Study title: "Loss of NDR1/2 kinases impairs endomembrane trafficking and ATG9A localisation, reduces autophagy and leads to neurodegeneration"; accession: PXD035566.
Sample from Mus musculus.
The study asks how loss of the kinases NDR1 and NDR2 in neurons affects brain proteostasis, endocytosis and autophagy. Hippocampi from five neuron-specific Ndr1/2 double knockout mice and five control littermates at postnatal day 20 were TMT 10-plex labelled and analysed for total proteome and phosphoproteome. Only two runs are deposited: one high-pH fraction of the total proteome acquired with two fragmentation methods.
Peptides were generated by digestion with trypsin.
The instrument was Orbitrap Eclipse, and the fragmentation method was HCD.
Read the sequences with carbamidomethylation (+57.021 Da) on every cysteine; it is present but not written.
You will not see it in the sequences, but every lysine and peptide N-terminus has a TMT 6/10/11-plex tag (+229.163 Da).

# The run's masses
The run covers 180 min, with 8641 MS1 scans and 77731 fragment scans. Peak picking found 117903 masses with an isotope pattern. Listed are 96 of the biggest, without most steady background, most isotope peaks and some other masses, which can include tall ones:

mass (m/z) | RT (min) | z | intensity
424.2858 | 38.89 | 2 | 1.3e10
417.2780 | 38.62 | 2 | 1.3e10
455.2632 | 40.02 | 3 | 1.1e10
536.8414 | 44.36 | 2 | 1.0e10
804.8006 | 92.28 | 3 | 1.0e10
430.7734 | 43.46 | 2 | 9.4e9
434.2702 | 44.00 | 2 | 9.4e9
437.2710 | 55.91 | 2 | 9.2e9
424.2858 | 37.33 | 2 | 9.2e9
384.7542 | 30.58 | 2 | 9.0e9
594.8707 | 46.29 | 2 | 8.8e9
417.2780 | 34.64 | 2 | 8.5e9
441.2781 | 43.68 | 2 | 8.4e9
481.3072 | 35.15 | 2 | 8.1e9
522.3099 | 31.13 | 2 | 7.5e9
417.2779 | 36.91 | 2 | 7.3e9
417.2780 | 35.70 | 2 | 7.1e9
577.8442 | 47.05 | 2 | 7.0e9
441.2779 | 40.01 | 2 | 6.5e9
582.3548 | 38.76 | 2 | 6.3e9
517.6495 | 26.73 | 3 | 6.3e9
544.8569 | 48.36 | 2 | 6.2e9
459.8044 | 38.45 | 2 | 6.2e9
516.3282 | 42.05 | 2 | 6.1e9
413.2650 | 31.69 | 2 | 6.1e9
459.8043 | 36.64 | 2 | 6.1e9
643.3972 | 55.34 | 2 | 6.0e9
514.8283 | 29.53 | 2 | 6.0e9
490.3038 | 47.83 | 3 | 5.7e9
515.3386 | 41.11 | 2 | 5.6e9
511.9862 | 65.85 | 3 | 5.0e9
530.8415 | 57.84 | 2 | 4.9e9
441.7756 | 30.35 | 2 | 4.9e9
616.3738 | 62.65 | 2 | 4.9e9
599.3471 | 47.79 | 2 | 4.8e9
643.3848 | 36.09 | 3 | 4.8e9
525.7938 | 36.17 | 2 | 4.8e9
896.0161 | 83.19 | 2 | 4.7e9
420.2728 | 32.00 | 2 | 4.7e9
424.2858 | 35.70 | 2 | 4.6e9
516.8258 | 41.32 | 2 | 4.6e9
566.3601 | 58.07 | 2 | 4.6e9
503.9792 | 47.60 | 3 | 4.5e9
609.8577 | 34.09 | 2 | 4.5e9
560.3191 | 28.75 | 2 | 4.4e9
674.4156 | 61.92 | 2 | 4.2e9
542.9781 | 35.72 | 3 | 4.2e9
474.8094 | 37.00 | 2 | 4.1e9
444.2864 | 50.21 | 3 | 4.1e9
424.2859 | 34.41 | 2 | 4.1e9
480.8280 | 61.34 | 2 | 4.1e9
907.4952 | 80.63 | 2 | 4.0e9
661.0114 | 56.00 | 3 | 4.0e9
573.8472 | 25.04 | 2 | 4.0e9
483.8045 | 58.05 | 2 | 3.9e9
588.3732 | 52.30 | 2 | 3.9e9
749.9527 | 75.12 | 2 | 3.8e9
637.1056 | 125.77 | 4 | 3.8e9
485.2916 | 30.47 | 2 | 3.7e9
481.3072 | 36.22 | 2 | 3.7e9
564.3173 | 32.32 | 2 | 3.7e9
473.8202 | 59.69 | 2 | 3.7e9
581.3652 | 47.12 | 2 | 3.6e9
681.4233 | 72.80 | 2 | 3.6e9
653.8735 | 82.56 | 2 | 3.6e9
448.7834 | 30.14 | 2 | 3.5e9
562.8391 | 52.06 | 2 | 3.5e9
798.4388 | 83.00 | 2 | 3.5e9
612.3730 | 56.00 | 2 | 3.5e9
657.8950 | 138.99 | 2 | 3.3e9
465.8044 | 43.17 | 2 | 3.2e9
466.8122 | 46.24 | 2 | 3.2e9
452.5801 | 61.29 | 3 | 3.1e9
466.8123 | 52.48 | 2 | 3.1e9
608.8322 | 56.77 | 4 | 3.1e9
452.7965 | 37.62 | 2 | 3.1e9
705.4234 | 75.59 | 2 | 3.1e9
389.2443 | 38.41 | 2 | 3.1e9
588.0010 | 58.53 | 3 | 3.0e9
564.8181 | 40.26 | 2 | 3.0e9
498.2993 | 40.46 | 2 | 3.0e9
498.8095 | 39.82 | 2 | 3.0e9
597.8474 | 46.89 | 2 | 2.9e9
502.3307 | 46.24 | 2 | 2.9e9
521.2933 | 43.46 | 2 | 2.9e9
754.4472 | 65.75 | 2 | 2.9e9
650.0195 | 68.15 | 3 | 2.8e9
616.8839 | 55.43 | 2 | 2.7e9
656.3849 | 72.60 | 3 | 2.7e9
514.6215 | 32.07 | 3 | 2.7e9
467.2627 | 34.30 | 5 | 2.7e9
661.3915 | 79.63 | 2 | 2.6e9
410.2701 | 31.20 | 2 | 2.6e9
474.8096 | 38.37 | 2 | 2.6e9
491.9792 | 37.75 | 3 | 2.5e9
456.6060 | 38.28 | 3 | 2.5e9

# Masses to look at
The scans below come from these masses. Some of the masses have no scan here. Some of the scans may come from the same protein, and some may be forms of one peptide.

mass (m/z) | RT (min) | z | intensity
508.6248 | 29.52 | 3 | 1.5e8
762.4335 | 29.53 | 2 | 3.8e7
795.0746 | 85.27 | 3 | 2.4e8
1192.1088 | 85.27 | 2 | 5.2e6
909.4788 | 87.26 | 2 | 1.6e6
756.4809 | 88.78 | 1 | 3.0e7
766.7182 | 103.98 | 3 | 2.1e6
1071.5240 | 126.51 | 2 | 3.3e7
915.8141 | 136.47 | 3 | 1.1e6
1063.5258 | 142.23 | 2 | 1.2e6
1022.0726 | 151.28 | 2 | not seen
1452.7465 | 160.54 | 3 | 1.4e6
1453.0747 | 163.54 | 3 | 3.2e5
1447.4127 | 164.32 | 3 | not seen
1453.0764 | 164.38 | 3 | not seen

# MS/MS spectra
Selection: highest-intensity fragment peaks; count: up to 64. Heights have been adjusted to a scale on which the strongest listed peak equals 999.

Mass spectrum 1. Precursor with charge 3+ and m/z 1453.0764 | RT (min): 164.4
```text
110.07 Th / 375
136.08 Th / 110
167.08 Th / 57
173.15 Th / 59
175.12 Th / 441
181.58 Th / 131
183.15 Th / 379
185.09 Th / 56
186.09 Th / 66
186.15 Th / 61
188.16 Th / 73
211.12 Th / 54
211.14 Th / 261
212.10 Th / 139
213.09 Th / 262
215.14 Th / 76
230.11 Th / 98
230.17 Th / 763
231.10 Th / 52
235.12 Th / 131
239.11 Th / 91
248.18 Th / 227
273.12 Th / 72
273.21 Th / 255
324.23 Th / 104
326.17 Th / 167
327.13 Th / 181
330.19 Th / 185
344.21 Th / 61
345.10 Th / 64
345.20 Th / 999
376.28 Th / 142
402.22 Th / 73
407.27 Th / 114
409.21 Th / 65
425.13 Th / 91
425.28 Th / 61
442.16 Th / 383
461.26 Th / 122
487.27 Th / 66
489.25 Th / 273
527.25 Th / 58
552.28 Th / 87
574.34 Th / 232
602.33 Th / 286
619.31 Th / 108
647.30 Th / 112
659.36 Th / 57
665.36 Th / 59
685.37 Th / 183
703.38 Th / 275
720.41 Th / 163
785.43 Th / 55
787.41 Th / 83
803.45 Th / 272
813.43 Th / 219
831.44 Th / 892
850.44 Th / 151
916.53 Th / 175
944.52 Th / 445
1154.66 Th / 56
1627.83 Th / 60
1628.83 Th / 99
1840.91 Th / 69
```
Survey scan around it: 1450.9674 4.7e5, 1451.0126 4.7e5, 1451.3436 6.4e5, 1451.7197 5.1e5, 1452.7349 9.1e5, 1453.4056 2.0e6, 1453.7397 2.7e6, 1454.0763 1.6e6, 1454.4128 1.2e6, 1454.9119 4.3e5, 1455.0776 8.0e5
Call: N(deam)GSITQIPILTM(ox)PNDDITHPIPDLTGYITEGQIYVDR - favoured, 80%
From: V-type proton ATPase subunit B, brain isoform (Atp6v1b2, P62814), if the peptide is right
Assigned peaks:
```text
110.07 Th / 375 imm(H)
136.08 Th / 110 imm(Y)
167.08 Th / 57 unknown
173.15 Th / 59 unknown
175.12 Th / 441 y1
181.58 Th / 131 unknown
183.15 Th / 379 internal-IP-CO
185.09 Th / 56 internal-PD-CO
186.09 Th / 66 internal-GQ
186.15 Th / 61 unknown
188.16 Th / 73 unknown
211.12 Th / 54 internal-TH-CO
211.14 Th / 261 internal-IP
212.10 Th / 139 internal-PN
213.09 Th / 262 internal-PD
215.14 Th / 76 internal-IT
230.11 Th / 98 internal-TQ
230.17 Th / 763 intact tag
231.10 Th / 52 internal-TE
235.12 Th / 131 internal-HP
239.11 Th / 91 internal-TH
248.18 Th / 227 unknown
273.12 Th / 72 y2-NH3
273.21 Th / 255 unknown
324.23 Th / 104 internal-IPI
326.17 Th / 167 internal-IPD
327.13 Th / 181 internal-PND
330.19 Th / 185 unknown
344.21 Th / 61 unknown
345.10 Th / 64 internal-NDD
345.20 Th / 999 b1
376.28 Th / 142 unknown
402.22 Th / 73 b2
407.27 Th / 114 unknown
409.21 Th / 65 unknown
425.13 Th / 91 unknown
425.28 Th / 61 internal-PILT
442.16 Th / 383 internal-PNDD
461.26 Th / 122 a3
487.27 Th / 66 unknown
489.25 Th / 273 b3
527.25 Th / 58 unknown
552.28 Th / 87 y4
574.34 Th / 232 a4
602.33 Th / 286 b4
619.31 Th / 108 unknown
647.30 Th / 112 internal-PDLTGY
659.36 Th / 57 unknown
665.36 Th / 59 y5
685.37 Th / 183 b5-H2O
703.38 Th / 275 b5
720.41 Th / 163 unknown
785.43 Th / 55 unknown
787.41 Th / 83 unknown
803.45 Th / 272 a6
813.43 Th / 219 b6-H2O
831.44 Th / 892 b6
850.44 Th / 151 y7
916.53 Th / 175 a7
944.52 Th / 445 b7
1154.66 Th / 56 b9
1627.83 Th / 60 y14
1628.83 Th / 99 y14 isotope
1840.91 Th / 69 unknown
```

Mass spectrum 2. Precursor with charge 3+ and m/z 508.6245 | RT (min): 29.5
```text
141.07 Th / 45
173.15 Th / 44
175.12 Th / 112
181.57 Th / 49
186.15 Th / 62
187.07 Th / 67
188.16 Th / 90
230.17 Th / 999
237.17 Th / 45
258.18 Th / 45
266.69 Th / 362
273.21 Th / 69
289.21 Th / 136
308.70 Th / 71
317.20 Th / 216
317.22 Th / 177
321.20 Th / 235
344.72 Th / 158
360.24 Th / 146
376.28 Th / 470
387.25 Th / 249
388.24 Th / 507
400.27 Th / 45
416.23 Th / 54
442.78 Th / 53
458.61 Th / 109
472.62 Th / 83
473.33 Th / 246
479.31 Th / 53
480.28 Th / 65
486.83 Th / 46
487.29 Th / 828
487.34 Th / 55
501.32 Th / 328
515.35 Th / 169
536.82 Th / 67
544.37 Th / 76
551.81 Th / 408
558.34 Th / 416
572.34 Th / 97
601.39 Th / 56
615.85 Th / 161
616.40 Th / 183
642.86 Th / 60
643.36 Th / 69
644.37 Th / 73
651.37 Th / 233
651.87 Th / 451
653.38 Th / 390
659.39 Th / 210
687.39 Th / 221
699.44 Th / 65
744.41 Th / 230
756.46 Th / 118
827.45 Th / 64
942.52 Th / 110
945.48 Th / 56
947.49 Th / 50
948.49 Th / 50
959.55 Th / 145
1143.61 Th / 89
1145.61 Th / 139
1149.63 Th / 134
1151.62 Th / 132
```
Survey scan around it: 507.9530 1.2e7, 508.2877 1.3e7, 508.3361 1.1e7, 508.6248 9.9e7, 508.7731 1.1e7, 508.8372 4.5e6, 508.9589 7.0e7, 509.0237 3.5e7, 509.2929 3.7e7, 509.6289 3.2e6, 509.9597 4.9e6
Call: SAIGEGM(ox)TRK - secure, 99%
From: V-type proton ATPase subunit B, brain isoform (Atp6v1b2, P62814) (or a close relative)
Assigned peaks:
```text
141.07 Th / 45 unknown
173.15 Th / 44 unknown
175.12 Th / 112 unknown
181.57 Th / 49 unknown
186.15 Th / 62 unknown
187.07 Th / 67 unknown
188.16 Th / 90 unknown
230.17 Th / 999 intact tag
237.17 Th / 45 unknown
258.18 Th / 45 y2-NH3(2+)
266.69 Th / 362 y2(2+)
273.21 Th / 69 unknown
289.21 Th / 136 a1
308.70 Th / 71 y3-NH3(2+)
317.20 Th / 216 b1
317.22 Th / 177 y3(2+)
321.20 Th / 235 unknown
344.72 Th / 158 unknown
360.24 Th / 146 a2
376.28 Th / 470 y1
387.25 Th / 249 unknown
388.24 Th / 507 b2
400.27 Th / 45 unknown
416.23 Th / 54 unknown
442.78 Th / 53 unknown
458.61 Th / 109 unknown
472.62 Th / 83 unknown
473.33 Th / 246 a3
479.31 Th / 53 unknown
480.28 Th / 65 unknown
486.83 Th / 46 unknown
487.29 Th / 828 parent-CH4SO(3+)
487.34 Th / 55 unknown
501.32 Th / 328 b3
515.35 Th / 169 y2-NH3
536.82 Th / 67 unknown
544.37 Th / 76 unknown
551.81 Th / 408 unknown
558.34 Th / 416 b4
572.34 Th / 97 unknown
601.39 Th / 56 unknown
615.85 Th / 161 unknown
616.40 Th / 183 y3-NH3
642.86 Th / 60 unknown
643.36 Th / 69 unknown
644.37 Th / 73 unknown
651.37 Th / 233 unknown
651.87 Th / 451 unknown
653.38 Th / 390 unknown
659.39 Th / 210 a5
687.39 Th / 221 b5
699.44 Th / 65 unknown
744.41 Th / 230 b6
756.46 Th / 118 unknown
827.45 Th / 64 b7-CH4SO
942.52 Th / 110 unknown
945.48 Th / 56 unknown
947.49 Th / 50 unknown
948.49 Th / 50 unknown
959.55 Th / 145 y7-CH4SO
1143.61 Th / 89 unknown
1145.61 Th / 139 unknown
1149.63 Th / 134 unknown
1151.62 Th / 132 unknown
```

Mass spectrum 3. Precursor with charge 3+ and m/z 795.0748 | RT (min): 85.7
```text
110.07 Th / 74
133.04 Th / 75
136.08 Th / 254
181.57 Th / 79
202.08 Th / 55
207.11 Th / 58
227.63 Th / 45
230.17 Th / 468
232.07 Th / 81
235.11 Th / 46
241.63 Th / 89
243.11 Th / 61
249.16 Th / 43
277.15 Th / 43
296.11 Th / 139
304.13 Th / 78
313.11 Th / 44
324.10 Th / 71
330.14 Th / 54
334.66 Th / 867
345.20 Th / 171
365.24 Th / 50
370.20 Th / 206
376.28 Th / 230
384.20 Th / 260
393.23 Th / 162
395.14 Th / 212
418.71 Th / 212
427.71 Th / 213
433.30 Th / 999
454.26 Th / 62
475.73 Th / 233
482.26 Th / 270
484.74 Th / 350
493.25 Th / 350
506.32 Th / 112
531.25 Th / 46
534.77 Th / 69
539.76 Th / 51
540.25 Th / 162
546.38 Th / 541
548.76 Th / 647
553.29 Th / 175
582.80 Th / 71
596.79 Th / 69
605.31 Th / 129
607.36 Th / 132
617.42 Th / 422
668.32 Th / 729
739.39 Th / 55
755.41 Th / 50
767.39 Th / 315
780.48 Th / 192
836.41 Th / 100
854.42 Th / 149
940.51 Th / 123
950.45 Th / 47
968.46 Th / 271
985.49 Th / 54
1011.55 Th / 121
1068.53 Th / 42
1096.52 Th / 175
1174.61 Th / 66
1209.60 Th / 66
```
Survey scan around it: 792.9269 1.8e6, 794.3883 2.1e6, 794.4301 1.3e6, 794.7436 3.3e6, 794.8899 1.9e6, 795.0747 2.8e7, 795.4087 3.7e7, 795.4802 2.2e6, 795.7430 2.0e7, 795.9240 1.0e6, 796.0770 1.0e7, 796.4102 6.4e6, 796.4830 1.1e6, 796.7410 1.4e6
Call: DHADVSNQLYACYAIGK - secure, 99%
From: V-type proton ATPase subunit B, brain isoform (Atp6v1b2, P62814)
Assigned peaks:
```text
110.07 Th / 74 imm(H)
133.04 Th / 75 imm(C(cam))
136.08 Th / 254 imm(Y)
181.57 Th / 79 unknown
202.08 Th / 55 internal-SN
207.11 Th / 58 internal-YA-CO
227.63 Th / 45 unknown
230.17 Th / 468 intact tag
232.07 Th / 81 internal-AC
235.11 Th / 46 internal-YA
241.63 Th / 89 b2(2+)
243.11 Th / 61 internal-NQ
249.16 Th / 43 unknown
277.15 Th / 43 b3(2+)
296.11 Th / 139 internal-CY-CO
304.13 Th / 78 unknown
313.11 Th / 44 unknown
324.10 Th / 71 internal-CY
330.14 Th / 54 internal-SNQ
334.66 Th / 867 b4(2+)
345.20 Th / 171 b1
365.24 Th / 50 unknown
370.20 Th / 206 unknown
376.28 Th / 230 y1
384.20 Th / 260 b5(2+)
393.23 Th / 162 unknown
395.14 Th / 212 internal-YAC
418.71 Th / 212 b6-H2O(2+)
427.71 Th / 213 b6(2+)
433.30 Th / 999 y2
454.26 Th / 62 a2
475.73 Th / 233 b7-H2O(2+)
482.26 Th / 270 b2
484.74 Th / 350 b7(2+)
493.25 Th / 350 unknown
506.32 Th / 112 unknown
531.25 Th / 46 unknown
534.77 Th / 69 unknown
539.76 Th / 51 b8-H2O(2+)
540.25 Th / 162 b8-NH3(2+)
546.38 Th / 541 y3
548.76 Th / 647 b8(2+)
553.29 Th / 175 b3
582.80 Th / 71 unknown
596.79 Th / 69 b9-NH3(2+)
605.31 Th / 129 b9(2+)
607.36 Th / 132 unknown
617.42 Th / 422 y4
668.32 Th / 729 b4
739.39 Th / 55 a5
755.41 Th / 50 unknown
767.39 Th / 315 b5
780.48 Th / 192 y5
836.41 Th / 100 b6-H2O
854.42 Th / 149 b6
940.51 Th / 123 y6
950.45 Th / 47 b7-H2O
968.46 Th / 271 b7
985.49 Th / 54 unknown
1011.55 Th / 121 y7
1068.53 Th / 42 a8
1096.52 Th / 175 b8
1174.61 Th / 66 y8
1209.60 Th / 66 b9
```

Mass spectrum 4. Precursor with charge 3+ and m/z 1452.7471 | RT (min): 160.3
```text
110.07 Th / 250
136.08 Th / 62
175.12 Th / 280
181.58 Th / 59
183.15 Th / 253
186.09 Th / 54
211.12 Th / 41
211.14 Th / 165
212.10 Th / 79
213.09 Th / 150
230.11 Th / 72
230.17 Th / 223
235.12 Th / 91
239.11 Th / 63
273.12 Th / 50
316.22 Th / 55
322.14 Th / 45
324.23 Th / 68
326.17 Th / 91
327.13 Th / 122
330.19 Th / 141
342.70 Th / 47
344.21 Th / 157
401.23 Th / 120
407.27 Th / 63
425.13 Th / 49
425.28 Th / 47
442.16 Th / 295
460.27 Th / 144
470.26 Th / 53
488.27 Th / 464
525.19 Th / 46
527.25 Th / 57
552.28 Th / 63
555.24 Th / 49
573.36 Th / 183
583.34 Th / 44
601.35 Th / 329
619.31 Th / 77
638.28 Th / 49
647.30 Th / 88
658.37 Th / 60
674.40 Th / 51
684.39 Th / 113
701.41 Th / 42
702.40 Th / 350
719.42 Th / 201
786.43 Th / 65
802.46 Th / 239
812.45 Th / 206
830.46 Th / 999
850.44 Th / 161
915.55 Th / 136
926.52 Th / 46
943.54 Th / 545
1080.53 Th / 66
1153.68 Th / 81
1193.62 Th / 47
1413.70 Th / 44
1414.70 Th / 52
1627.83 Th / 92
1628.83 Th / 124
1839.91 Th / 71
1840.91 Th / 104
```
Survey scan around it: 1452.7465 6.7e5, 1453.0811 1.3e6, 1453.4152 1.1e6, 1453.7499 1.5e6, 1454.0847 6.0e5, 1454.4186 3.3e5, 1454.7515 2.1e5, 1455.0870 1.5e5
Call: NGSITQIPILTM(ox)PNDDITHPIPDLTGYITEGQIYVDR - probable, 90%
From: V-type proton ATPase subunit B, brain isoform (Atp6v1b2, P62814)
Assigned peaks:
```text
110.07 Th / 250 imm(H)
136.08 Th / 62 imm(Y)
175.12 Th / 280 y1
181.58 Th / 59 unknown
183.15 Th / 253 internal-IP-CO
186.09 Th / 54 internal-GQ
211.12 Th / 41 internal-TH-CO
211.14 Th / 165 internal-IP
212.10 Th / 79 internal-PN
213.09 Th / 150 internal-PD
230.11 Th / 72 internal-TQ
230.17 Th / 223 intact tag
235.12 Th / 91 internal-HP
239.11 Th / 63 internal-TH
273.12 Th / 50 y2-NH3
316.22 Th / 55 a1
322.14 Th / 45 internal-TGY
324.23 Th / 68 internal-IPI
326.17 Th / 91 internal-IPD
327.13 Th / 122 internal-PND
330.19 Th / 141 unknown
342.70 Th / 47 unknown
344.21 Th / 157 b1
401.23 Th / 120 b2
407.27 Th / 63 unknown
425.13 Th / 49 unknown
425.28 Th / 47 internal-PILT
442.16 Th / 295 internal-PNDD
460.27 Th / 144 a3
470.26 Th / 53 b3-H2O
488.27 Th / 464 b3
525.19 Th / 46 unknown
527.25 Th / 57 unknown
552.28 Th / 63 y4
555.24 Th / 49 internal-PNDDI
573.36 Th / 183 a4
583.34 Th / 44 b4-H2O
601.35 Th / 329 b4
619.31 Th / 77 unknown
638.28 Th / 49 unknown
647.30 Th / 88 internal-PDLTGY
658.37 Th / 60 unknown
674.40 Th / 51 a5
684.39 Th / 113 b5-H2O
701.41 Th / 42 unknown
702.40 Th / 350 b5
719.42 Th / 201 unknown
786.43 Th / 65 unknown
802.46 Th / 239 a6
812.45 Th / 206 b6-H2O
830.46 Th / 999 b6
850.44 Th / 161 y7
915.55 Th / 136 a7
926.52 Th / 46 b7-NH3
943.54 Th / 545 b7
1080.53 Th / 66 y9
1153.68 Th / 81 b9
1193.62 Th / 47 y10
1413.70 Th / 44 y12
1414.70 Th / 52 y12 isotope
1627.83 Th / 92 y14
1628.83 Th / 124 y14 isotope
1839.91 Th / 71 y16
1840.91 Th / 104 y16 isotope
```

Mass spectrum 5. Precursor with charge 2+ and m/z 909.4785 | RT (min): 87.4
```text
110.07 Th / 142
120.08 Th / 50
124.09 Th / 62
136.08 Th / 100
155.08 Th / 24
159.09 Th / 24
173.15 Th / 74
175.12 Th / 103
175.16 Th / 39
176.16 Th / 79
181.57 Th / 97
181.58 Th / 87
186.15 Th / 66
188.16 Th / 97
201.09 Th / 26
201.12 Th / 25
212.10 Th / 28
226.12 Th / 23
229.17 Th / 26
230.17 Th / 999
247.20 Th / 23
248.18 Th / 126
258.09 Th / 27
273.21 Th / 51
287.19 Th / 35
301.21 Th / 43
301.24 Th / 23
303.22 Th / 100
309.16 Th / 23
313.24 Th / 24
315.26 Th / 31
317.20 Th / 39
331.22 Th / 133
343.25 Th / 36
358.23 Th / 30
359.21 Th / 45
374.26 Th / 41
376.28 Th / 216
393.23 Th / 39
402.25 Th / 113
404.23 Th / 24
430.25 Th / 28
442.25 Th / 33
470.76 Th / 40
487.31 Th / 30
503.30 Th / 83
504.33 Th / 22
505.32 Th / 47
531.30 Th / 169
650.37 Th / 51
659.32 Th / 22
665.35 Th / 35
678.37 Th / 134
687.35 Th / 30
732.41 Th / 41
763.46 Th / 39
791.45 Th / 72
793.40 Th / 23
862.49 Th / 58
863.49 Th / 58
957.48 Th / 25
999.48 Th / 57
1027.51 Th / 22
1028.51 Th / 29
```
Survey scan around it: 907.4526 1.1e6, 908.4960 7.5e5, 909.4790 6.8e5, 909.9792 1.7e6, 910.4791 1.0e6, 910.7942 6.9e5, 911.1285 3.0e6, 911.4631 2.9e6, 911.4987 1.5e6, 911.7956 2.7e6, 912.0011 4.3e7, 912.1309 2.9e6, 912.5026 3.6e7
Call: TAEFLAYQCEK - secure, 99%
From: V-type proton ATPase subunit B, brain isoform (Atp6v1b2, P62814) (or a close relative)
Assigned peaks:
```text
110.07 Th / 142 unknown
120.08 Th / 50 imm(F)
124.09 Th / 62 unknown
136.08 Th / 100 imm(Y)
155.08 Th / 24 unknown
159.09 Th / 24 unknown
173.15 Th / 74 unknown
175.12 Th / 103 unknown
175.16 Th / 39 unknown
176.16 Th / 79 unknown
181.57 Th / 97 unknown
181.58 Th / 87 unknown
186.15 Th / 66 unknown
188.16 Th / 97 unknown
201.09 Th / 26 unknown
201.12 Th / 25 unknown
212.10 Th / 28 unknown
226.12 Th / 23 unknown
229.17 Th / 26 unknown
230.17 Th / 999 intact tag
247.20 Th / 23 unknown
248.18 Th / 126 unknown
258.09 Th / 27 unknown
273.21 Th / 51 unknown
287.19 Th / 35 unknown
301.21 Th / 43 unknown
301.24 Th / 23 unknown
303.22 Th / 100 a1
309.16 Th / 23 unknown
313.24 Th / 24 unknown
315.26 Th / 31 unknown
317.20 Th / 39 unknown
331.22 Th / 133 b1
343.25 Th / 36 unknown
358.23 Th / 30 unknown
359.21 Th / 45 unknown
374.26 Th / 41 a2
376.28 Th / 216 y1
393.23 Th / 39 unknown
402.25 Th / 113 b2
404.23 Th / 24 unknown
430.25 Th / 28 unknown
442.25 Th / 33 unknown
470.76 Th / 40 unknown
487.31 Th / 30 y2-H2O
503.30 Th / 83 a3
504.33 Th / 22 unknown
505.32 Th / 47 y2
531.30 Th / 169 b3
650.37 Th / 51 a4
659.32 Th / 22 unknown
665.35 Th / 35 y3
678.37 Th / 134 b4
687.35 Th / 30 unknown
732.41 Th / 41 unknown
763.46 Th / 39 a5
791.45 Th / 72 b5
793.40 Th / 23 y4
862.49 Th / 58 b6
863.49 Th / 58 b6 isotope
957.48 Th / 25 unknown
999.48 Th / 57 unknown
1027.51 Th / 22 y6
1028.51 Th / 29 unknown
```

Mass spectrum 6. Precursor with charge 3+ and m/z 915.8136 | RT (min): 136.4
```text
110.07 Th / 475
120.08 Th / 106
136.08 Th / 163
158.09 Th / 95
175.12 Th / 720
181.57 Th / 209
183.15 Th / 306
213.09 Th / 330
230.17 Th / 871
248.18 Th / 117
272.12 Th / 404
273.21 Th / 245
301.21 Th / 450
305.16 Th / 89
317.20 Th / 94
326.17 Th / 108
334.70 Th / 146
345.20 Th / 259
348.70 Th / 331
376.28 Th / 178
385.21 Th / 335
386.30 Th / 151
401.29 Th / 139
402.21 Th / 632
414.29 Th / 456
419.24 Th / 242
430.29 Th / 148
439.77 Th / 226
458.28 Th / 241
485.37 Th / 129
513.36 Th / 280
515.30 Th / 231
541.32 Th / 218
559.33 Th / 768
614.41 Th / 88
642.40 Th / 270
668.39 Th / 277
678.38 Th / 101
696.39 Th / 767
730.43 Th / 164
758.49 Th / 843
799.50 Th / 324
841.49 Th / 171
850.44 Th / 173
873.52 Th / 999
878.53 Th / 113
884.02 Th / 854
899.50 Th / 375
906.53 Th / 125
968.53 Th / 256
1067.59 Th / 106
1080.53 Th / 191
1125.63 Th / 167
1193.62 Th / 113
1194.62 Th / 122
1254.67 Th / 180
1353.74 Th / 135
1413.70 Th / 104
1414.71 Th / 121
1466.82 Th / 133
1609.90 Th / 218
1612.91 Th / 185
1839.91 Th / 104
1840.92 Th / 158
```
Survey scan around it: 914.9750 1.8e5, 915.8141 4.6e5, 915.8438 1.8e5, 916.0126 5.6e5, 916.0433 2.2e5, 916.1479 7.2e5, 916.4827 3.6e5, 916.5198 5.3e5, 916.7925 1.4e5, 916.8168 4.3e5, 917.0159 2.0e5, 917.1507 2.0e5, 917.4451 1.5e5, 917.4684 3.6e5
Compared with scan 4, this peptide measures about 1610.80 Da lighter. Shared peaks include scan 4's y1, y7, y9, y10, y12 and y16.
Call: DITHPIPDLTGYITEGQIYVDR - probable, 90%
From: V-type proton ATPase subunit B, brain isoform (Atp6v1b2, P62814)
Assigned peaks:
```text
110.07 Th / 475 imm(H)
120.08 Th / 106 unknown
136.08 Th / 163 imm(Y)
158.09 Th / 95 y1-NH3
175.12 Th / 720 y1
181.57 Th / 209 unknown
183.15 Th / 306 unknown
213.09 Th / 330 unknown
230.17 Th / 871 intact tag
248.18 Th / 117 unknown
272.12 Th / 404 unknown
273.21 Th / 245 unknown
301.21 Th / 450 unknown
305.16 Th / 89 unknown
317.20 Th / 94 a1
326.17 Th / 108 internal-IPD
334.70 Th / 146 unknown
345.20 Th / 259 b1
348.70 Th / 331 b4(2+)
376.28 Th / 178 unknown
385.21 Th / 335 unknown
386.30 Th / 151 unknown
401.29 Th / 139 unknown
402.21 Th / 632 unknown
414.29 Th / 456 unknown
419.24 Th / 242 unknown
430.29 Th / 148 a2
439.77 Th / 226 unknown
458.28 Th / 241 b2
485.37 Th / 129 unknown
513.36 Th / 280 unknown
515.30 Th / 231 unknown
541.32 Th / 218 b3-H2O
559.33 Th / 768 b3
614.41 Th / 88 unknown
642.40 Th / 270 unknown
668.39 Th / 277 a4
678.38 Th / 101 b4-H2O
696.39 Th / 767 b4
730.43 Th / 164 unknown
758.49 Th / 843 unknown
799.50 Th / 324 unknown
841.49 Th / 171 unknown
850.44 Th / 173 y7
873.52 Th / 999 unknown
878.53 Th / 113 a6
884.02 Th / 854 unknown
899.50 Th / 375 unknown
906.53 Th / 125 b6
968.53 Th / 256 unknown
1067.59 Th / 106 unknown
1080.53 Th / 191 y9
1125.63 Th / 167 unknown
1193.62 Th / 113 y10
1194.62 Th / 122 y10 isotope
1254.67 Th / 180 unknown
1353.74 Th / 135 unknown
1413.70 Th / 104 y12
1414.71 Th / 121 y12 isotope
1466.82 Th / 133 unknown
1609.90 Th / 218 unknown
1612.91 Th / 185 unknown
1839.91 Th / 104 y16
1840.92 Th / 158 y16 isotope
```

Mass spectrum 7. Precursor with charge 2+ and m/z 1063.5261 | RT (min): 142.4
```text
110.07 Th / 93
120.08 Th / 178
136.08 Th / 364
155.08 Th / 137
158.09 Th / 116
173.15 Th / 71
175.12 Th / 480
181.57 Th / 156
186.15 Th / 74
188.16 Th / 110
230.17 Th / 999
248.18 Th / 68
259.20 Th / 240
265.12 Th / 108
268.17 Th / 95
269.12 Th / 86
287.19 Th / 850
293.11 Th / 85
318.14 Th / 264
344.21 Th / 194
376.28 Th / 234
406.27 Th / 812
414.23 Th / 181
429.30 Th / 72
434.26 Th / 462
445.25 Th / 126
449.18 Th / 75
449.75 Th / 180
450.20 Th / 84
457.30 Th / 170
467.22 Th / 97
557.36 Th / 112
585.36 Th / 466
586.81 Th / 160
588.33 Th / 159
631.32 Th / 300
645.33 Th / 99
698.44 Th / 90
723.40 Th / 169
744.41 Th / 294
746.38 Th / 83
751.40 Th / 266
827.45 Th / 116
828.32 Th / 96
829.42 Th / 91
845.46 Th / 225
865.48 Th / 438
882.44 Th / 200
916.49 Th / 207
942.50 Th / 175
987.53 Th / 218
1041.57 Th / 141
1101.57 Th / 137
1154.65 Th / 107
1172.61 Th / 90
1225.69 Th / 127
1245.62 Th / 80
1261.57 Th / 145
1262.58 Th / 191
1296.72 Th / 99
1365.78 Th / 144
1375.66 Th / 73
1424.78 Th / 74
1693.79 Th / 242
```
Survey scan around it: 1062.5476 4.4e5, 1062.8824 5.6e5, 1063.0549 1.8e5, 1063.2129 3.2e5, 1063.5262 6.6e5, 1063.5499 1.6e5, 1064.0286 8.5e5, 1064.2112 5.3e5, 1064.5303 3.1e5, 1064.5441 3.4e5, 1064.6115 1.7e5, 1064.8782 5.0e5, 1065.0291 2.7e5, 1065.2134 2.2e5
Call: GFPGYMYTDLATIYER - secure, 99%
From: V-type proton ATPase subunit B, brain isoform (Atp6v1b2, P62814) (or a close relative)
Assigned peaks:
```text
110.07 Th / 93 unknown
120.08 Th / 178 imm(F)
136.08 Th / 364 imm(Y)
155.08 Th / 137 unknown
158.09 Th / 116 y1-NH3
173.15 Th / 71 unknown
175.12 Th / 480 y1
181.57 Th / 156 unknown
186.15 Th / 74 unknown
188.16 Th / 110 unknown
230.17 Th / 999 intact tag
248.18 Th / 68 unknown
259.20 Th / 240 a1
265.12 Th / 108 unknown
268.17 Th / 95 unknown
269.12 Th / 86 unknown
287.19 Th / 850 b1
293.11 Th / 85 unknown
318.14 Th / 264 internal-PGY
344.21 Th / 194 unknown
376.28 Th / 234 unknown
406.27 Th / 812 a2
414.23 Th / 181 unknown
429.30 Th / 72 unknown
434.26 Th / 462 b2
445.25 Th / 126 unknown
449.18 Th / 75 internal-PGYM
449.75 Th / 180 unknown
450.20 Th / 84 y3-NH3
457.30 Th / 170 unknown
467.22 Th / 97 y3
557.36 Th / 112 unknown
585.36 Th / 466 unknown
586.81 Th / 160 unknown
588.33 Th / 159 b4
631.32 Th / 300 unknown
645.33 Th / 99 unknown
698.44 Th / 90 unknown
723.40 Th / 169 a5
744.41 Th / 294 unknown
746.38 Th / 83 unknown
751.40 Th / 266 b5
827.45 Th / 116 unknown
828.32 Th / 96 unknown
829.42 Th / 91 unknown
845.46 Th / 225 unknown
865.48 Th / 438 y7
882.44 Th / 200 b6
916.49 Th / 207 unknown
942.50 Th / 175 unknown
987.53 Th / 218 unknown
1041.57 Th / 141 unknown
1101.57 Th / 137 unknown
1154.65 Th / 107 unknown
1172.61 Th / 90 unknown
1225.69 Th / 127 unknown
1245.62 Th / 80 unknown
1261.57 Th / 145 b9
1262.58 Th / 191 b9 isotope
1296.72 Th / 99 unknown
1365.78 Th / 144 unknown
1375.66 Th / 73 y11
1424.78 Th / 74 unknown
1693.79 Th / 242 unknown
```

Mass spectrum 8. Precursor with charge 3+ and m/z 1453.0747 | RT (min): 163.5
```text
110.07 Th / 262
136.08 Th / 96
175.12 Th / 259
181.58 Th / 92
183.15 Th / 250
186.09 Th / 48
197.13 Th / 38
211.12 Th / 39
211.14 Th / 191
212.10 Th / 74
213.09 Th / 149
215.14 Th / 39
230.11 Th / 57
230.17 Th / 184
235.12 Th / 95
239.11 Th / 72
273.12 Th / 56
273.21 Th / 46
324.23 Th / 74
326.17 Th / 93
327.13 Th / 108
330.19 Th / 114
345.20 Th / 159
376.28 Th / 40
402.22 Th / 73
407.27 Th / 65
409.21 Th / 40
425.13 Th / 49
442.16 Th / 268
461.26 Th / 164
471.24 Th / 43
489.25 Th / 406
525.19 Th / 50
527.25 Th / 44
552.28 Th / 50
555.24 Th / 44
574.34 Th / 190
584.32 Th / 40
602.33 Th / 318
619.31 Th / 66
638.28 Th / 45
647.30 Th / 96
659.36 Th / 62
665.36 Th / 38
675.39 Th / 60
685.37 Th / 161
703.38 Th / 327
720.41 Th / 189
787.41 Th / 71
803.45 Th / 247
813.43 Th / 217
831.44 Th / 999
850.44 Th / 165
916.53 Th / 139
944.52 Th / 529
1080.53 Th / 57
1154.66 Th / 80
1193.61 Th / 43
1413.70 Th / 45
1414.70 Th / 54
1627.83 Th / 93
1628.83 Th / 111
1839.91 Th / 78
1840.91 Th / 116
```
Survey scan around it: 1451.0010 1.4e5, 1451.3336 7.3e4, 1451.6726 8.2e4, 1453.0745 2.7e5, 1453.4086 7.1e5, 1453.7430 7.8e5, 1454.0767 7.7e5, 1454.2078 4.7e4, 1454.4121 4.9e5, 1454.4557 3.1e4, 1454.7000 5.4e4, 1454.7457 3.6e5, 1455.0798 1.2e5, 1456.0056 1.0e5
Against scan 4, this peptide measures about 0.98 Da heavier. Shared peaks include that scan's y1, y4, y7, y9, y10, y12, y14 and y16. Moved by the same mass: that scan's b1 to 345.20, b2 to 402.22, b3 to 489.25, b4 to 602.33, b5 to 703.38.
Call: N(deam)GSITQIPILTM(ox)PNDDITHPIPDLTGYITEGQIYVDR - favoured, 80%
From: V-type proton ATPase subunit B, brain isoform (Atp6v1b2, P62814), if the peptide is right
Assigned peaks:
```text
110.07 Th / 262 imm(H)
136.08 Th / 96 imm(Y)
175.12 Th / 259 y1
181.58 Th / 92 unknown
183.15 Th / 250 internal-IP-CO
186.09 Th / 48 internal-GQ
197.13 Th / 38 internal-IT-H2O
211.12 Th / 39 internal-TH-CO
211.14 Th / 191 internal-IP
212.10 Th / 74 internal-PN
213.09 Th / 149 internal-PD
215.14 Th / 39 internal-IT
230.11 Th / 57 internal-TQ
230.17 Th / 184 intact tag
235.12 Th / 95 internal-HP
239.11 Th / 72 internal-TH
273.12 Th / 56 y2-NH3
273.21 Th / 46 unknown
324.23 Th / 74 internal-IPI
326.17 Th / 93 internal-IPD
327.13 Th / 108 internal-PND
330.19 Th / 114 unknown
345.20 Th / 159 b1
376.28 Th / 40 unknown
402.22 Th / 73 b2
407.27 Th / 65 unknown
409.21 Th / 40 unknown
425.13 Th / 49 unknown
442.16 Th / 268 internal-PNDD
461.26 Th / 164 a3
471.24 Th / 43 b3-H2O
489.25 Th / 406 b3
525.19 Th / 50 unknown
527.25 Th / 44 unknown
552.28 Th / 50 y4
555.24 Th / 44 internal-PNDDI
574.34 Th / 190 a4
584.32 Th / 40 b4-H2O
602.33 Th / 318 b4
619.31 Th / 66 unknown
638.28 Th / 45 unknown
647.30 Th / 96 internal-PDLTGY
659.36 Th / 62 unknown
665.36 Th / 38 y5
675.39 Th / 60 a5
685.37 Th / 161 b5-H2O
703.38 Th / 327 b5
720.41 Th / 189 unknown
787.41 Th / 71 unknown
803.45 Th / 247 a6
813.43 Th / 217 b6-H2O
831.44 Th / 999 b6
850.44 Th / 165 y7
916.53 Th / 139 a7
944.52 Th / 529 b7
1080.53 Th / 57 y9
1154.66 Th / 80 b9
1193.61 Th / 43 y10
1413.70 Th / 45 y12
1414.70 Th / 54 y12 isotope
1627.83 Th / 93 y14
1628.83 Th / 111 y14 isotope
1839.91 Th / 78 y16
1840.91 Th / 116 y16 isotope
```

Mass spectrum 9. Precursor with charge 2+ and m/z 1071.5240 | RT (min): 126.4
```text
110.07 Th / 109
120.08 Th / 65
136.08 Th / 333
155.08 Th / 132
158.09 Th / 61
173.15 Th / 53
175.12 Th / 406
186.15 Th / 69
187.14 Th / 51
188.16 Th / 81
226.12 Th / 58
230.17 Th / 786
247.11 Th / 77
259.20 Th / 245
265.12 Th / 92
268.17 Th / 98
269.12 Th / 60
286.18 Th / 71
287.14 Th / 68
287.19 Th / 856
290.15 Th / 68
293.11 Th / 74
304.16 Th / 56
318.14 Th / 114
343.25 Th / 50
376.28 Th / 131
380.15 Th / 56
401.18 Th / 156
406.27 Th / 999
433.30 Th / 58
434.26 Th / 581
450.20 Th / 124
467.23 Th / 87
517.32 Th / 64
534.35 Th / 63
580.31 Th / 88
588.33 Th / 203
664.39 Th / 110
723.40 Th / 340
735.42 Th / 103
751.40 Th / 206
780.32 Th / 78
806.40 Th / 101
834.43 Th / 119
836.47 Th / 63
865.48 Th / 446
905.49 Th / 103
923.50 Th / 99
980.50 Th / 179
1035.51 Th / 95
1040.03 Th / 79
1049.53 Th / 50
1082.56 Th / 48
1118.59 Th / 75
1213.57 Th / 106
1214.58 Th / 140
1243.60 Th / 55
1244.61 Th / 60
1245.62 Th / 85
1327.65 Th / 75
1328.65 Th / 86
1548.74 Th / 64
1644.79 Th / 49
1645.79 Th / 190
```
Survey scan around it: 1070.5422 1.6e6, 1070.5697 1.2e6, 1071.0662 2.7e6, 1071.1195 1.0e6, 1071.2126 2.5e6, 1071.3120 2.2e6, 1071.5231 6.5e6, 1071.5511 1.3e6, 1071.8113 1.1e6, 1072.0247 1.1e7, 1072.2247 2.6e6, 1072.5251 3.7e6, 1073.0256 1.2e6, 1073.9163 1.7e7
Relative to scan 7, this peptide measures about 16.00 Da heavier. Shared peaks include scan 7's b1, b2, b4, b5, y1, y3 and y7.
Call: GFPGYM(ox)YTDLATIYER - secure, 99%
From: V-type proton ATPase subunit B, brain isoform (Atp6v1b2, P62814) (or a close relative)
Assigned peaks:
```text
110.07 Th / 109 unknown
120.08 Th / 65 imm(F)
136.08 Th / 333 imm(Y)
155.08 Th / 132 internal-PG
158.09 Th / 61 y1-NH3
173.15 Th / 53 unknown
175.12 Th / 406 y1
186.15 Th / 69 unknown
187.14 Th / 51 unknown
188.16 Th / 81 unknown
226.12 Th / 58 unknown
230.17 Th / 786 intact tag
247.11 Th / 77 internal-YT-H2O
259.20 Th / 245 a1
265.12 Th / 92 internal-YT
268.17 Th / 98 internal-LAT-H2O
269.12 Th / 60 unknown
286.18 Th / 71 internal-LAT
287.14 Th / 68 y2-NH3
287.19 Th / 856 b1
290.15 Th / 68 unknown
293.11 Th / 74 internal-YE
304.16 Th / 56 y2
318.14 Th / 114 internal-PGY
343.25 Th / 50 unknown
376.28 Th / 131 unknown
380.15 Th / 56 internal-YTD
401.18 Th / 156 unknown
406.27 Th / 999 a2
433.30 Th / 58 unknown
434.26 Th / 581 b2
450.20 Th / 124 y3-NH3
467.23 Th / 87 y3
517.32 Th / 64 unknown
534.35 Th / 63 unknown
580.31 Th / 88 y4
588.33 Th / 203 b4
664.39 Th / 110 unknown
723.40 Th / 340 a5
735.42 Th / 103 unknown
751.40 Th / 206 b5
780.32 Th / 78 unknown
806.40 Th / 101 unknown
834.43 Th / 119 b6-CH4SO
836.47 Th / 63 unknown
865.48 Th / 446 y7
905.49 Th / 103 unknown
923.50 Th / 99 unknown
980.50 Th / 179 y8
1035.51 Th / 95 unknown
1040.03 Th / 79 unknown
1049.53 Th / 50 unknown
1082.56 Th / 48 unknown
1118.59 Th / 75 unknown
1213.57 Th / 106 b9-CH4SO
1214.58 Th / 140 b9-CH4SO isotope
1243.60 Th / 55 unknown
1244.61 Th / 60 y10
1245.62 Th / 85 y10 isotope
1327.65 Th / 75 y11-CH4SO
1328.65 Th / 86 y11-CH4SO isotope
1548.74 Th / 64 unknown
1644.79 Th / 49 y14-CH4SO
1645.79 Th / 190 unknown
```
Likely also present: LSSFATSVAEDQSVASLTAPQTEETGK, 3+, precursor 1071.55. Ions: y1 (376.28); y2 (433.30); b3 (517.32); y3 (534.35); b4 (664.39); b5 (735.42); b6 (836.47); b7 (923.50); y8 (1118.59)

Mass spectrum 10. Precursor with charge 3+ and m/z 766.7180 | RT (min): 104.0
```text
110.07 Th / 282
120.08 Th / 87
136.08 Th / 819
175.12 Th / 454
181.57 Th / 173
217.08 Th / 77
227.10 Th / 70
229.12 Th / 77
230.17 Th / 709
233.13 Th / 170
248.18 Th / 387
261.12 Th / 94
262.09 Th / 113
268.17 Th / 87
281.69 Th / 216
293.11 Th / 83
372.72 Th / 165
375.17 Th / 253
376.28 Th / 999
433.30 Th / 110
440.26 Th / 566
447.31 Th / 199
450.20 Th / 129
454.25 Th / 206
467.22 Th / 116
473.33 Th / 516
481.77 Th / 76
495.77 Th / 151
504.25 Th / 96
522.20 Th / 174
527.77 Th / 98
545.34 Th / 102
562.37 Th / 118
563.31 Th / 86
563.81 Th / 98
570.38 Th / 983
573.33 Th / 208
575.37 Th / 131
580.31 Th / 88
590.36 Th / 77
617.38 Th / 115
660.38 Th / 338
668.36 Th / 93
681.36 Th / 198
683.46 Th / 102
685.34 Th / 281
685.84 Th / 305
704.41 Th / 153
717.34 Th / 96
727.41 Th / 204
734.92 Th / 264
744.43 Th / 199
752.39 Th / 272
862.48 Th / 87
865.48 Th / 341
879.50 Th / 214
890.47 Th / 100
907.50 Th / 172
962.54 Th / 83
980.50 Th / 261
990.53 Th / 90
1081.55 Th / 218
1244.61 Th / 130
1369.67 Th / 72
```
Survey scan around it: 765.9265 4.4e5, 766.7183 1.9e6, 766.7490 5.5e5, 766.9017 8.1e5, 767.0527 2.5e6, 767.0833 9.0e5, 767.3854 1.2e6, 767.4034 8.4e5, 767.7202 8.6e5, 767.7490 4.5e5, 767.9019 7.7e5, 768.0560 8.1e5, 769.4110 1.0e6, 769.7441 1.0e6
Relative to scan 9, the neutral mass is about 156.10 Da heavier. Recurring here: that scan's y1, y3, y4, y7, y8 and y10. Shifted by that mass: scan 9's b2 to 590.36 (b3 here), b4 to 744.43 (b5 here), b5 to 907.50 (b6 here).
Call: RGFPGYM(ox)YTDLATIYER - secure, 99%
From: V-type proton ATPase subunit B, brain isoform (Atp6v1b2, P62814) (or a close relative)
Assigned peaks:
```text
110.07 Th / 282 unknown
120.08 Th / 87 imm(F)
136.08 Th / 819 imm(Y)
175.12 Th / 454 y1
181.57 Th / 173 unknown
217.08 Th / 77 unknown
227.10 Th / 70 unknown
229.12 Th / 77 unknown
230.17 Th / 709 intact tag
233.13 Th / 170 unknown
248.18 Th / 387 unknown
261.12 Th / 94 unknown
262.09 Th / 113 unknown
268.17 Th / 87 unknown
281.69 Th / 216 unknown
293.11 Th / 83 unknown
372.72 Th / 165 b5(2+)
375.17 Th / 253 unknown
376.28 Th / 999 unknown
433.30 Th / 110 unknown
440.26 Th / 566 unknown
447.31 Th / 199 unknown
450.20 Th / 129 y3-NH3
454.25 Th / 206 b6(2+)
467.22 Th / 116 y3
473.33 Th / 516 unknown
481.77 Th / 76 unknown
495.77 Th / 151 unknown
504.25 Th / 96 unknown
522.20 Th / 174 unknown
527.77 Th / 98 b7(2+)
545.34 Th / 102 unknown
562.37 Th / 118 a3
563.31 Th / 86 unknown
563.81 Th / 98 unknown
570.38 Th / 983 unknown
573.33 Th / 208 b3-NH3
575.37 Th / 131 unknown
580.31 Th / 88 y4
590.36 Th / 77 b3
617.38 Th / 115 unknown
660.38 Th / 338 unknown
668.36 Th / 93 unknown
681.36 Th / 198 y5
683.46 Th / 102 unknown
685.34 Th / 281 unknown
685.84 Th / 305 unknown
704.41 Th / 153 unknown
717.34 Th / 96 b10(2+)
727.41 Th / 204 b5-NH3
734.92 Th / 264 unknown
744.43 Th / 199 b5
752.39 Th / 272 y6
862.48 Th / 87 unknown
865.48 Th / 341 y7
879.50 Th / 214 a6
890.47 Th / 100 b6-NH3
907.50 Th / 172 b6
962.54 Th / 83 unknown
980.50 Th / 261 y8
990.53 Th / 90 b7-CH4SO
1081.55 Th / 218 y9
1244.61 Th / 130 y10
1369.67 Th / 72 b10-CH4SO
```

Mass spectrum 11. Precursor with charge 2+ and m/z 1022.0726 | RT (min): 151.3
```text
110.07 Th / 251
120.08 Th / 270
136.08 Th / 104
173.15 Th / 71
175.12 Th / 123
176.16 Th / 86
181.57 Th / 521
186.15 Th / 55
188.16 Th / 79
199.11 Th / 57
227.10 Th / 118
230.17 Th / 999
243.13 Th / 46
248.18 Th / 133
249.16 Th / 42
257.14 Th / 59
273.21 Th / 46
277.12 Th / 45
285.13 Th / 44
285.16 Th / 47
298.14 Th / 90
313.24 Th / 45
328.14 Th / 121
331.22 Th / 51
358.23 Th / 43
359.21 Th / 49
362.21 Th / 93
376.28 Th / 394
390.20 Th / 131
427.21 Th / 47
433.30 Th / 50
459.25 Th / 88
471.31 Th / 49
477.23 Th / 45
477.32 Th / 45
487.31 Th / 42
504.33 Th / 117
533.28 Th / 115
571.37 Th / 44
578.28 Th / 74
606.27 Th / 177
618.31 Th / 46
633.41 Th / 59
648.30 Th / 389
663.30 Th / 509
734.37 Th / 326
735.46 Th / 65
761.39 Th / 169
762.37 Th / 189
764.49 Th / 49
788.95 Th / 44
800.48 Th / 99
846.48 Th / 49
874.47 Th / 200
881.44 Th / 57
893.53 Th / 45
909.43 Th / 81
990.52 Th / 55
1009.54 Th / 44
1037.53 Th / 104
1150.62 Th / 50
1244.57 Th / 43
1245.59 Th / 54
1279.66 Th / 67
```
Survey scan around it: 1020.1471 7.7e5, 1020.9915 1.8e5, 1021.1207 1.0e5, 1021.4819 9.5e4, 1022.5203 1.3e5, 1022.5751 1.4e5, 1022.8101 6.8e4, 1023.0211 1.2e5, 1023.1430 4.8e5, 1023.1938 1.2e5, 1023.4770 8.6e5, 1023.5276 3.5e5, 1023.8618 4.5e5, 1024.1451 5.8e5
Call: TSDDLLYLEFLQK - secure, 99%
From: V-type proton ATPase subunit B, brain isoform (Atp6v1b2, P62814)
Assigned peaks:
```text
110.07 Th / 251 unknown
120.08 Th / 270 imm(F)
136.08 Th / 104 imm(Y)
173.15 Th / 71 unknown
175.12 Th / 123 unknown
176.16 Th / 86 unknown
181.57 Th / 521 unknown
186.15 Th / 55 unknown
188.16 Th / 79 unknown
199.11 Th / 57 unknown
227.10 Th / 118 unknown
230.17 Th / 999 intact tag
243.13 Th / 46 unknown
248.18 Th / 133 unknown
249.16 Th / 42 unknown
257.14 Th / 59 unknown
273.21 Th / 46 unknown
277.12 Th / 45 unknown
285.13 Th / 44 unknown
285.16 Th / 47 unknown
298.14 Th / 90 unknown
313.24 Th / 45 unknown
328.14 Th / 121 unknown
331.22 Th / 51 b1
358.23 Th / 43 unknown
359.21 Th / 49 unknown
362.21 Th / 93 unknown
376.28 Th / 394 y1
390.20 Th / 131 internal-LEF
427.21 Th / 47 unknown
433.30 Th / 50 unknown
459.25 Th / 88 unknown
471.31 Th / 49 unknown
477.23 Th / 45 unknown
477.32 Th / 45 unknown
487.31 Th / 42 y2-NH3
504.33 Th / 117 y2
533.28 Th / 115 b3
571.37 Th / 44 unknown
578.28 Th / 74 unknown
606.27 Th / 177 unknown
618.31 Th / 46 unknown
633.41 Th / 59 unknown
648.30 Th / 389 b4
663.30 Th / 509 unknown
734.37 Th / 326 unknown
735.46 Th / 65 unknown
761.39 Th / 169 b5
762.37 Th / 189 unknown
764.49 Th / 49 y4
788.95 Th / 44 unknown
800.48 Th / 99 unknown
846.48 Th / 49 a6
874.47 Th / 200 b6
881.44 Th / 57 unknown
893.53 Th / 45 y5
909.43 Th / 81 unknown
990.52 Th / 55 unknown
1009.54 Th / 44 a7
1037.53 Th / 104 b7
1150.62 Th / 50 b8
1244.57 Th / 43 unknown
1245.59 Th / 54 unknown
1279.66 Th / 67 b9
```

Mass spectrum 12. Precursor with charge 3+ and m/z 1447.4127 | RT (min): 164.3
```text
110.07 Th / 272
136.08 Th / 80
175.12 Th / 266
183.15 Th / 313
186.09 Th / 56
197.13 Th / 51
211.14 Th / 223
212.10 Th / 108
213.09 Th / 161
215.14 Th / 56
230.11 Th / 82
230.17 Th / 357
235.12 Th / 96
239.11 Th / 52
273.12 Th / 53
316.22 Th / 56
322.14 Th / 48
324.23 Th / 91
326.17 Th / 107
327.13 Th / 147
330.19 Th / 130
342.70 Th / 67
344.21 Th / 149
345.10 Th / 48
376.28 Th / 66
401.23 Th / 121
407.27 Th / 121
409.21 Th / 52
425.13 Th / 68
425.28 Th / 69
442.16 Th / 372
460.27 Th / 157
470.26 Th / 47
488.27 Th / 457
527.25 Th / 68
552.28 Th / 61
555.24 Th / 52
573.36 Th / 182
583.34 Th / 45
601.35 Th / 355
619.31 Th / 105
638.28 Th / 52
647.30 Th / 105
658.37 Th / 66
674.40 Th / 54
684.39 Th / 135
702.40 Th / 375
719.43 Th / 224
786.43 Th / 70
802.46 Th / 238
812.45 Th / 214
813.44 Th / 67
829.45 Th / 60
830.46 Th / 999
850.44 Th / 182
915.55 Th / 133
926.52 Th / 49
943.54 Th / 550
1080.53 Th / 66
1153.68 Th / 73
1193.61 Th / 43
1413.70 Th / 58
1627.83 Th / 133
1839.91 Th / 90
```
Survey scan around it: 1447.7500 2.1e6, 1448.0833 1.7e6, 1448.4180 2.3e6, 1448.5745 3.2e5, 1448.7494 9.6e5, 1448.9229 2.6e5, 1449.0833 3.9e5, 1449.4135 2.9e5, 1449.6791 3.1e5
Against scan 4, this peptide measures about 16.00 Da lighter. Shared peaks include scan 4's y1, y4, y7, y9, y10, y12, y14 and y16.
Call: NGSITQIPILTMPNDDITHPIPDLTGYITEGQIYVDR - probable, 90%
From: V-type proton ATPase subunit B, brain isoform (Atp6v1b2, P62814)
Assigned peaks:
```text
110.07 Th / 272 imm(H)
136.08 Th / 80 imm(Y)
175.12 Th / 266 y1
183.15 Th / 313 internal-IP-CO
186.09 Th / 56 internal-GQ
197.13 Th / 51 internal-IT-H2O
211.14 Th / 223 internal-IP
212.10 Th / 108 internal-PN
213.09 Th / 161 internal-PD
215.14 Th / 56 internal-IT
230.11 Th / 82 internal-TQ
230.17 Th / 357 intact tag
235.12 Th / 96 internal-HP
239.11 Th / 52 internal-TH
273.12 Th / 53 y2-NH3
316.22 Th / 56 a1
322.14 Th / 48 internal-TGY
324.23 Th / 91 internal-IPI
326.17 Th / 107 internal-IPD
327.13 Th / 147 internal-PND
330.19 Th / 130 unknown
342.70 Th / 67 unknown
344.21 Th / 149 b1
345.10 Th / 48 internal-NDD
376.28 Th / 66 unknown
401.23 Th / 121 b2
407.27 Th / 121 unknown
409.21 Th / 52 unknown
425.13 Th / 68 unknown
425.28 Th / 69 internal-PILT
442.16 Th / 372 internal-PNDD
460.27 Th / 157 a3
470.26 Th / 47 b3-H2O
488.27 Th / 457 b3
527.25 Th / 68 unknown
552.28 Th / 61 y4
555.24 Th / 52 internal-PNDDI
573.36 Th / 182 a4
583.34 Th / 45 b4-H2O
601.35 Th / 355 b4
619.31 Th / 105 unknown
638.28 Th / 52 unknown
647.30 Th / 105 internal-PDLTGY
658.37 Th / 66 unknown
674.40 Th / 54 a5
684.39 Th / 135 b5-H2O
702.40 Th / 375 b5
719.43 Th / 224 unknown
786.43 Th / 70 unknown
802.46 Th / 238 a6
812.45 Th / 214 b6-H2O
813.44 Th / 67 b6-NH3
829.45 Th / 60 unknown
830.46 Th / 999 b6
850.44 Th / 182 y7
915.55 Th / 133 a7
926.52 Th / 49 b7-NH3
943.54 Th / 550 b7
1080.53 Th / 66 y9
1153.68 Th / 73 b9
1193.61 Th / 43 y10
1413.70 Th / 58 y12
1627.83 Th / 133 y14
1839.91 Th / 90 y16
```

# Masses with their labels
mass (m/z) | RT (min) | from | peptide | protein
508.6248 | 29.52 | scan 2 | SAIGEGM(ox)TRK | Atp6v1b2 (or a close relative)
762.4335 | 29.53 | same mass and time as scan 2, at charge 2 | SAIGEGM(ox)TRK | Atp6v1b2 (or a close relative)
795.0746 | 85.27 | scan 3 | DHADVSNQLYACYAIGK | Atp6v1b2
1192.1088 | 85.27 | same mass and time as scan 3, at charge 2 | DHADVSNQLYACYAIGK | Atp6v1b2
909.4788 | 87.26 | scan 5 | TAEFLAYQCEK | Atp6v1b2 (or a close relative)
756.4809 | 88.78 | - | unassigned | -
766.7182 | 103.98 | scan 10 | RGFPGYM(ox)YTDLATIYER | Atp6v1b2 (or a close relative)
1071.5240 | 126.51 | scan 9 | GFPGYM(ox)YTDLATIYER | Atp6v1b2 (or a close relative)
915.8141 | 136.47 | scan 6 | DITHPIPDLTGYITEGQIYVDR | Atp6v1b2
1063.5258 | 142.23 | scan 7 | GFPGYMYTDLATIYER | Atp6v1b2 (or a close relative)
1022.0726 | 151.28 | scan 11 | TSDDLLYLEFLQK | Atp6v1b2
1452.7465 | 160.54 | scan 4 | NGSITQIPILTM(ox)PNDDITHPIPDLTGYITEGQIYVDR | Atp6v1b2
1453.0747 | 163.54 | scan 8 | N(deam)GSITQIPILTM(ox)PNDDITHPIPDLTGYITEGQIYVDR (uncertain) | Atp6v1b2, if the peptide is right
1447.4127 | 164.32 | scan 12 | NGSITQIPILTMPNDDITHPIPDLTGYITEGQIYVDR | Atp6v1b2
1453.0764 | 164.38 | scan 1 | N(deam)GSITQIPILTM(ox)PNDDITHPIPDLTGYITEGQIYVDR (uncertain) | Atp6v1b2, if the peptide is right

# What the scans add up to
- Scans 2, 3, 4, 5, 6, 7, 9, 10, 11 and 12: 8 peptides of V-type proton ATPase subunit B, brain isoform (Atp6v1b2, P62814). These scans cover residues 281-291, 321-337, 345-381, 404-430 and 445-457 of its 511 residues. 4 of the peptides could also come from a close relative. Scans 1 and 8 may belong here too.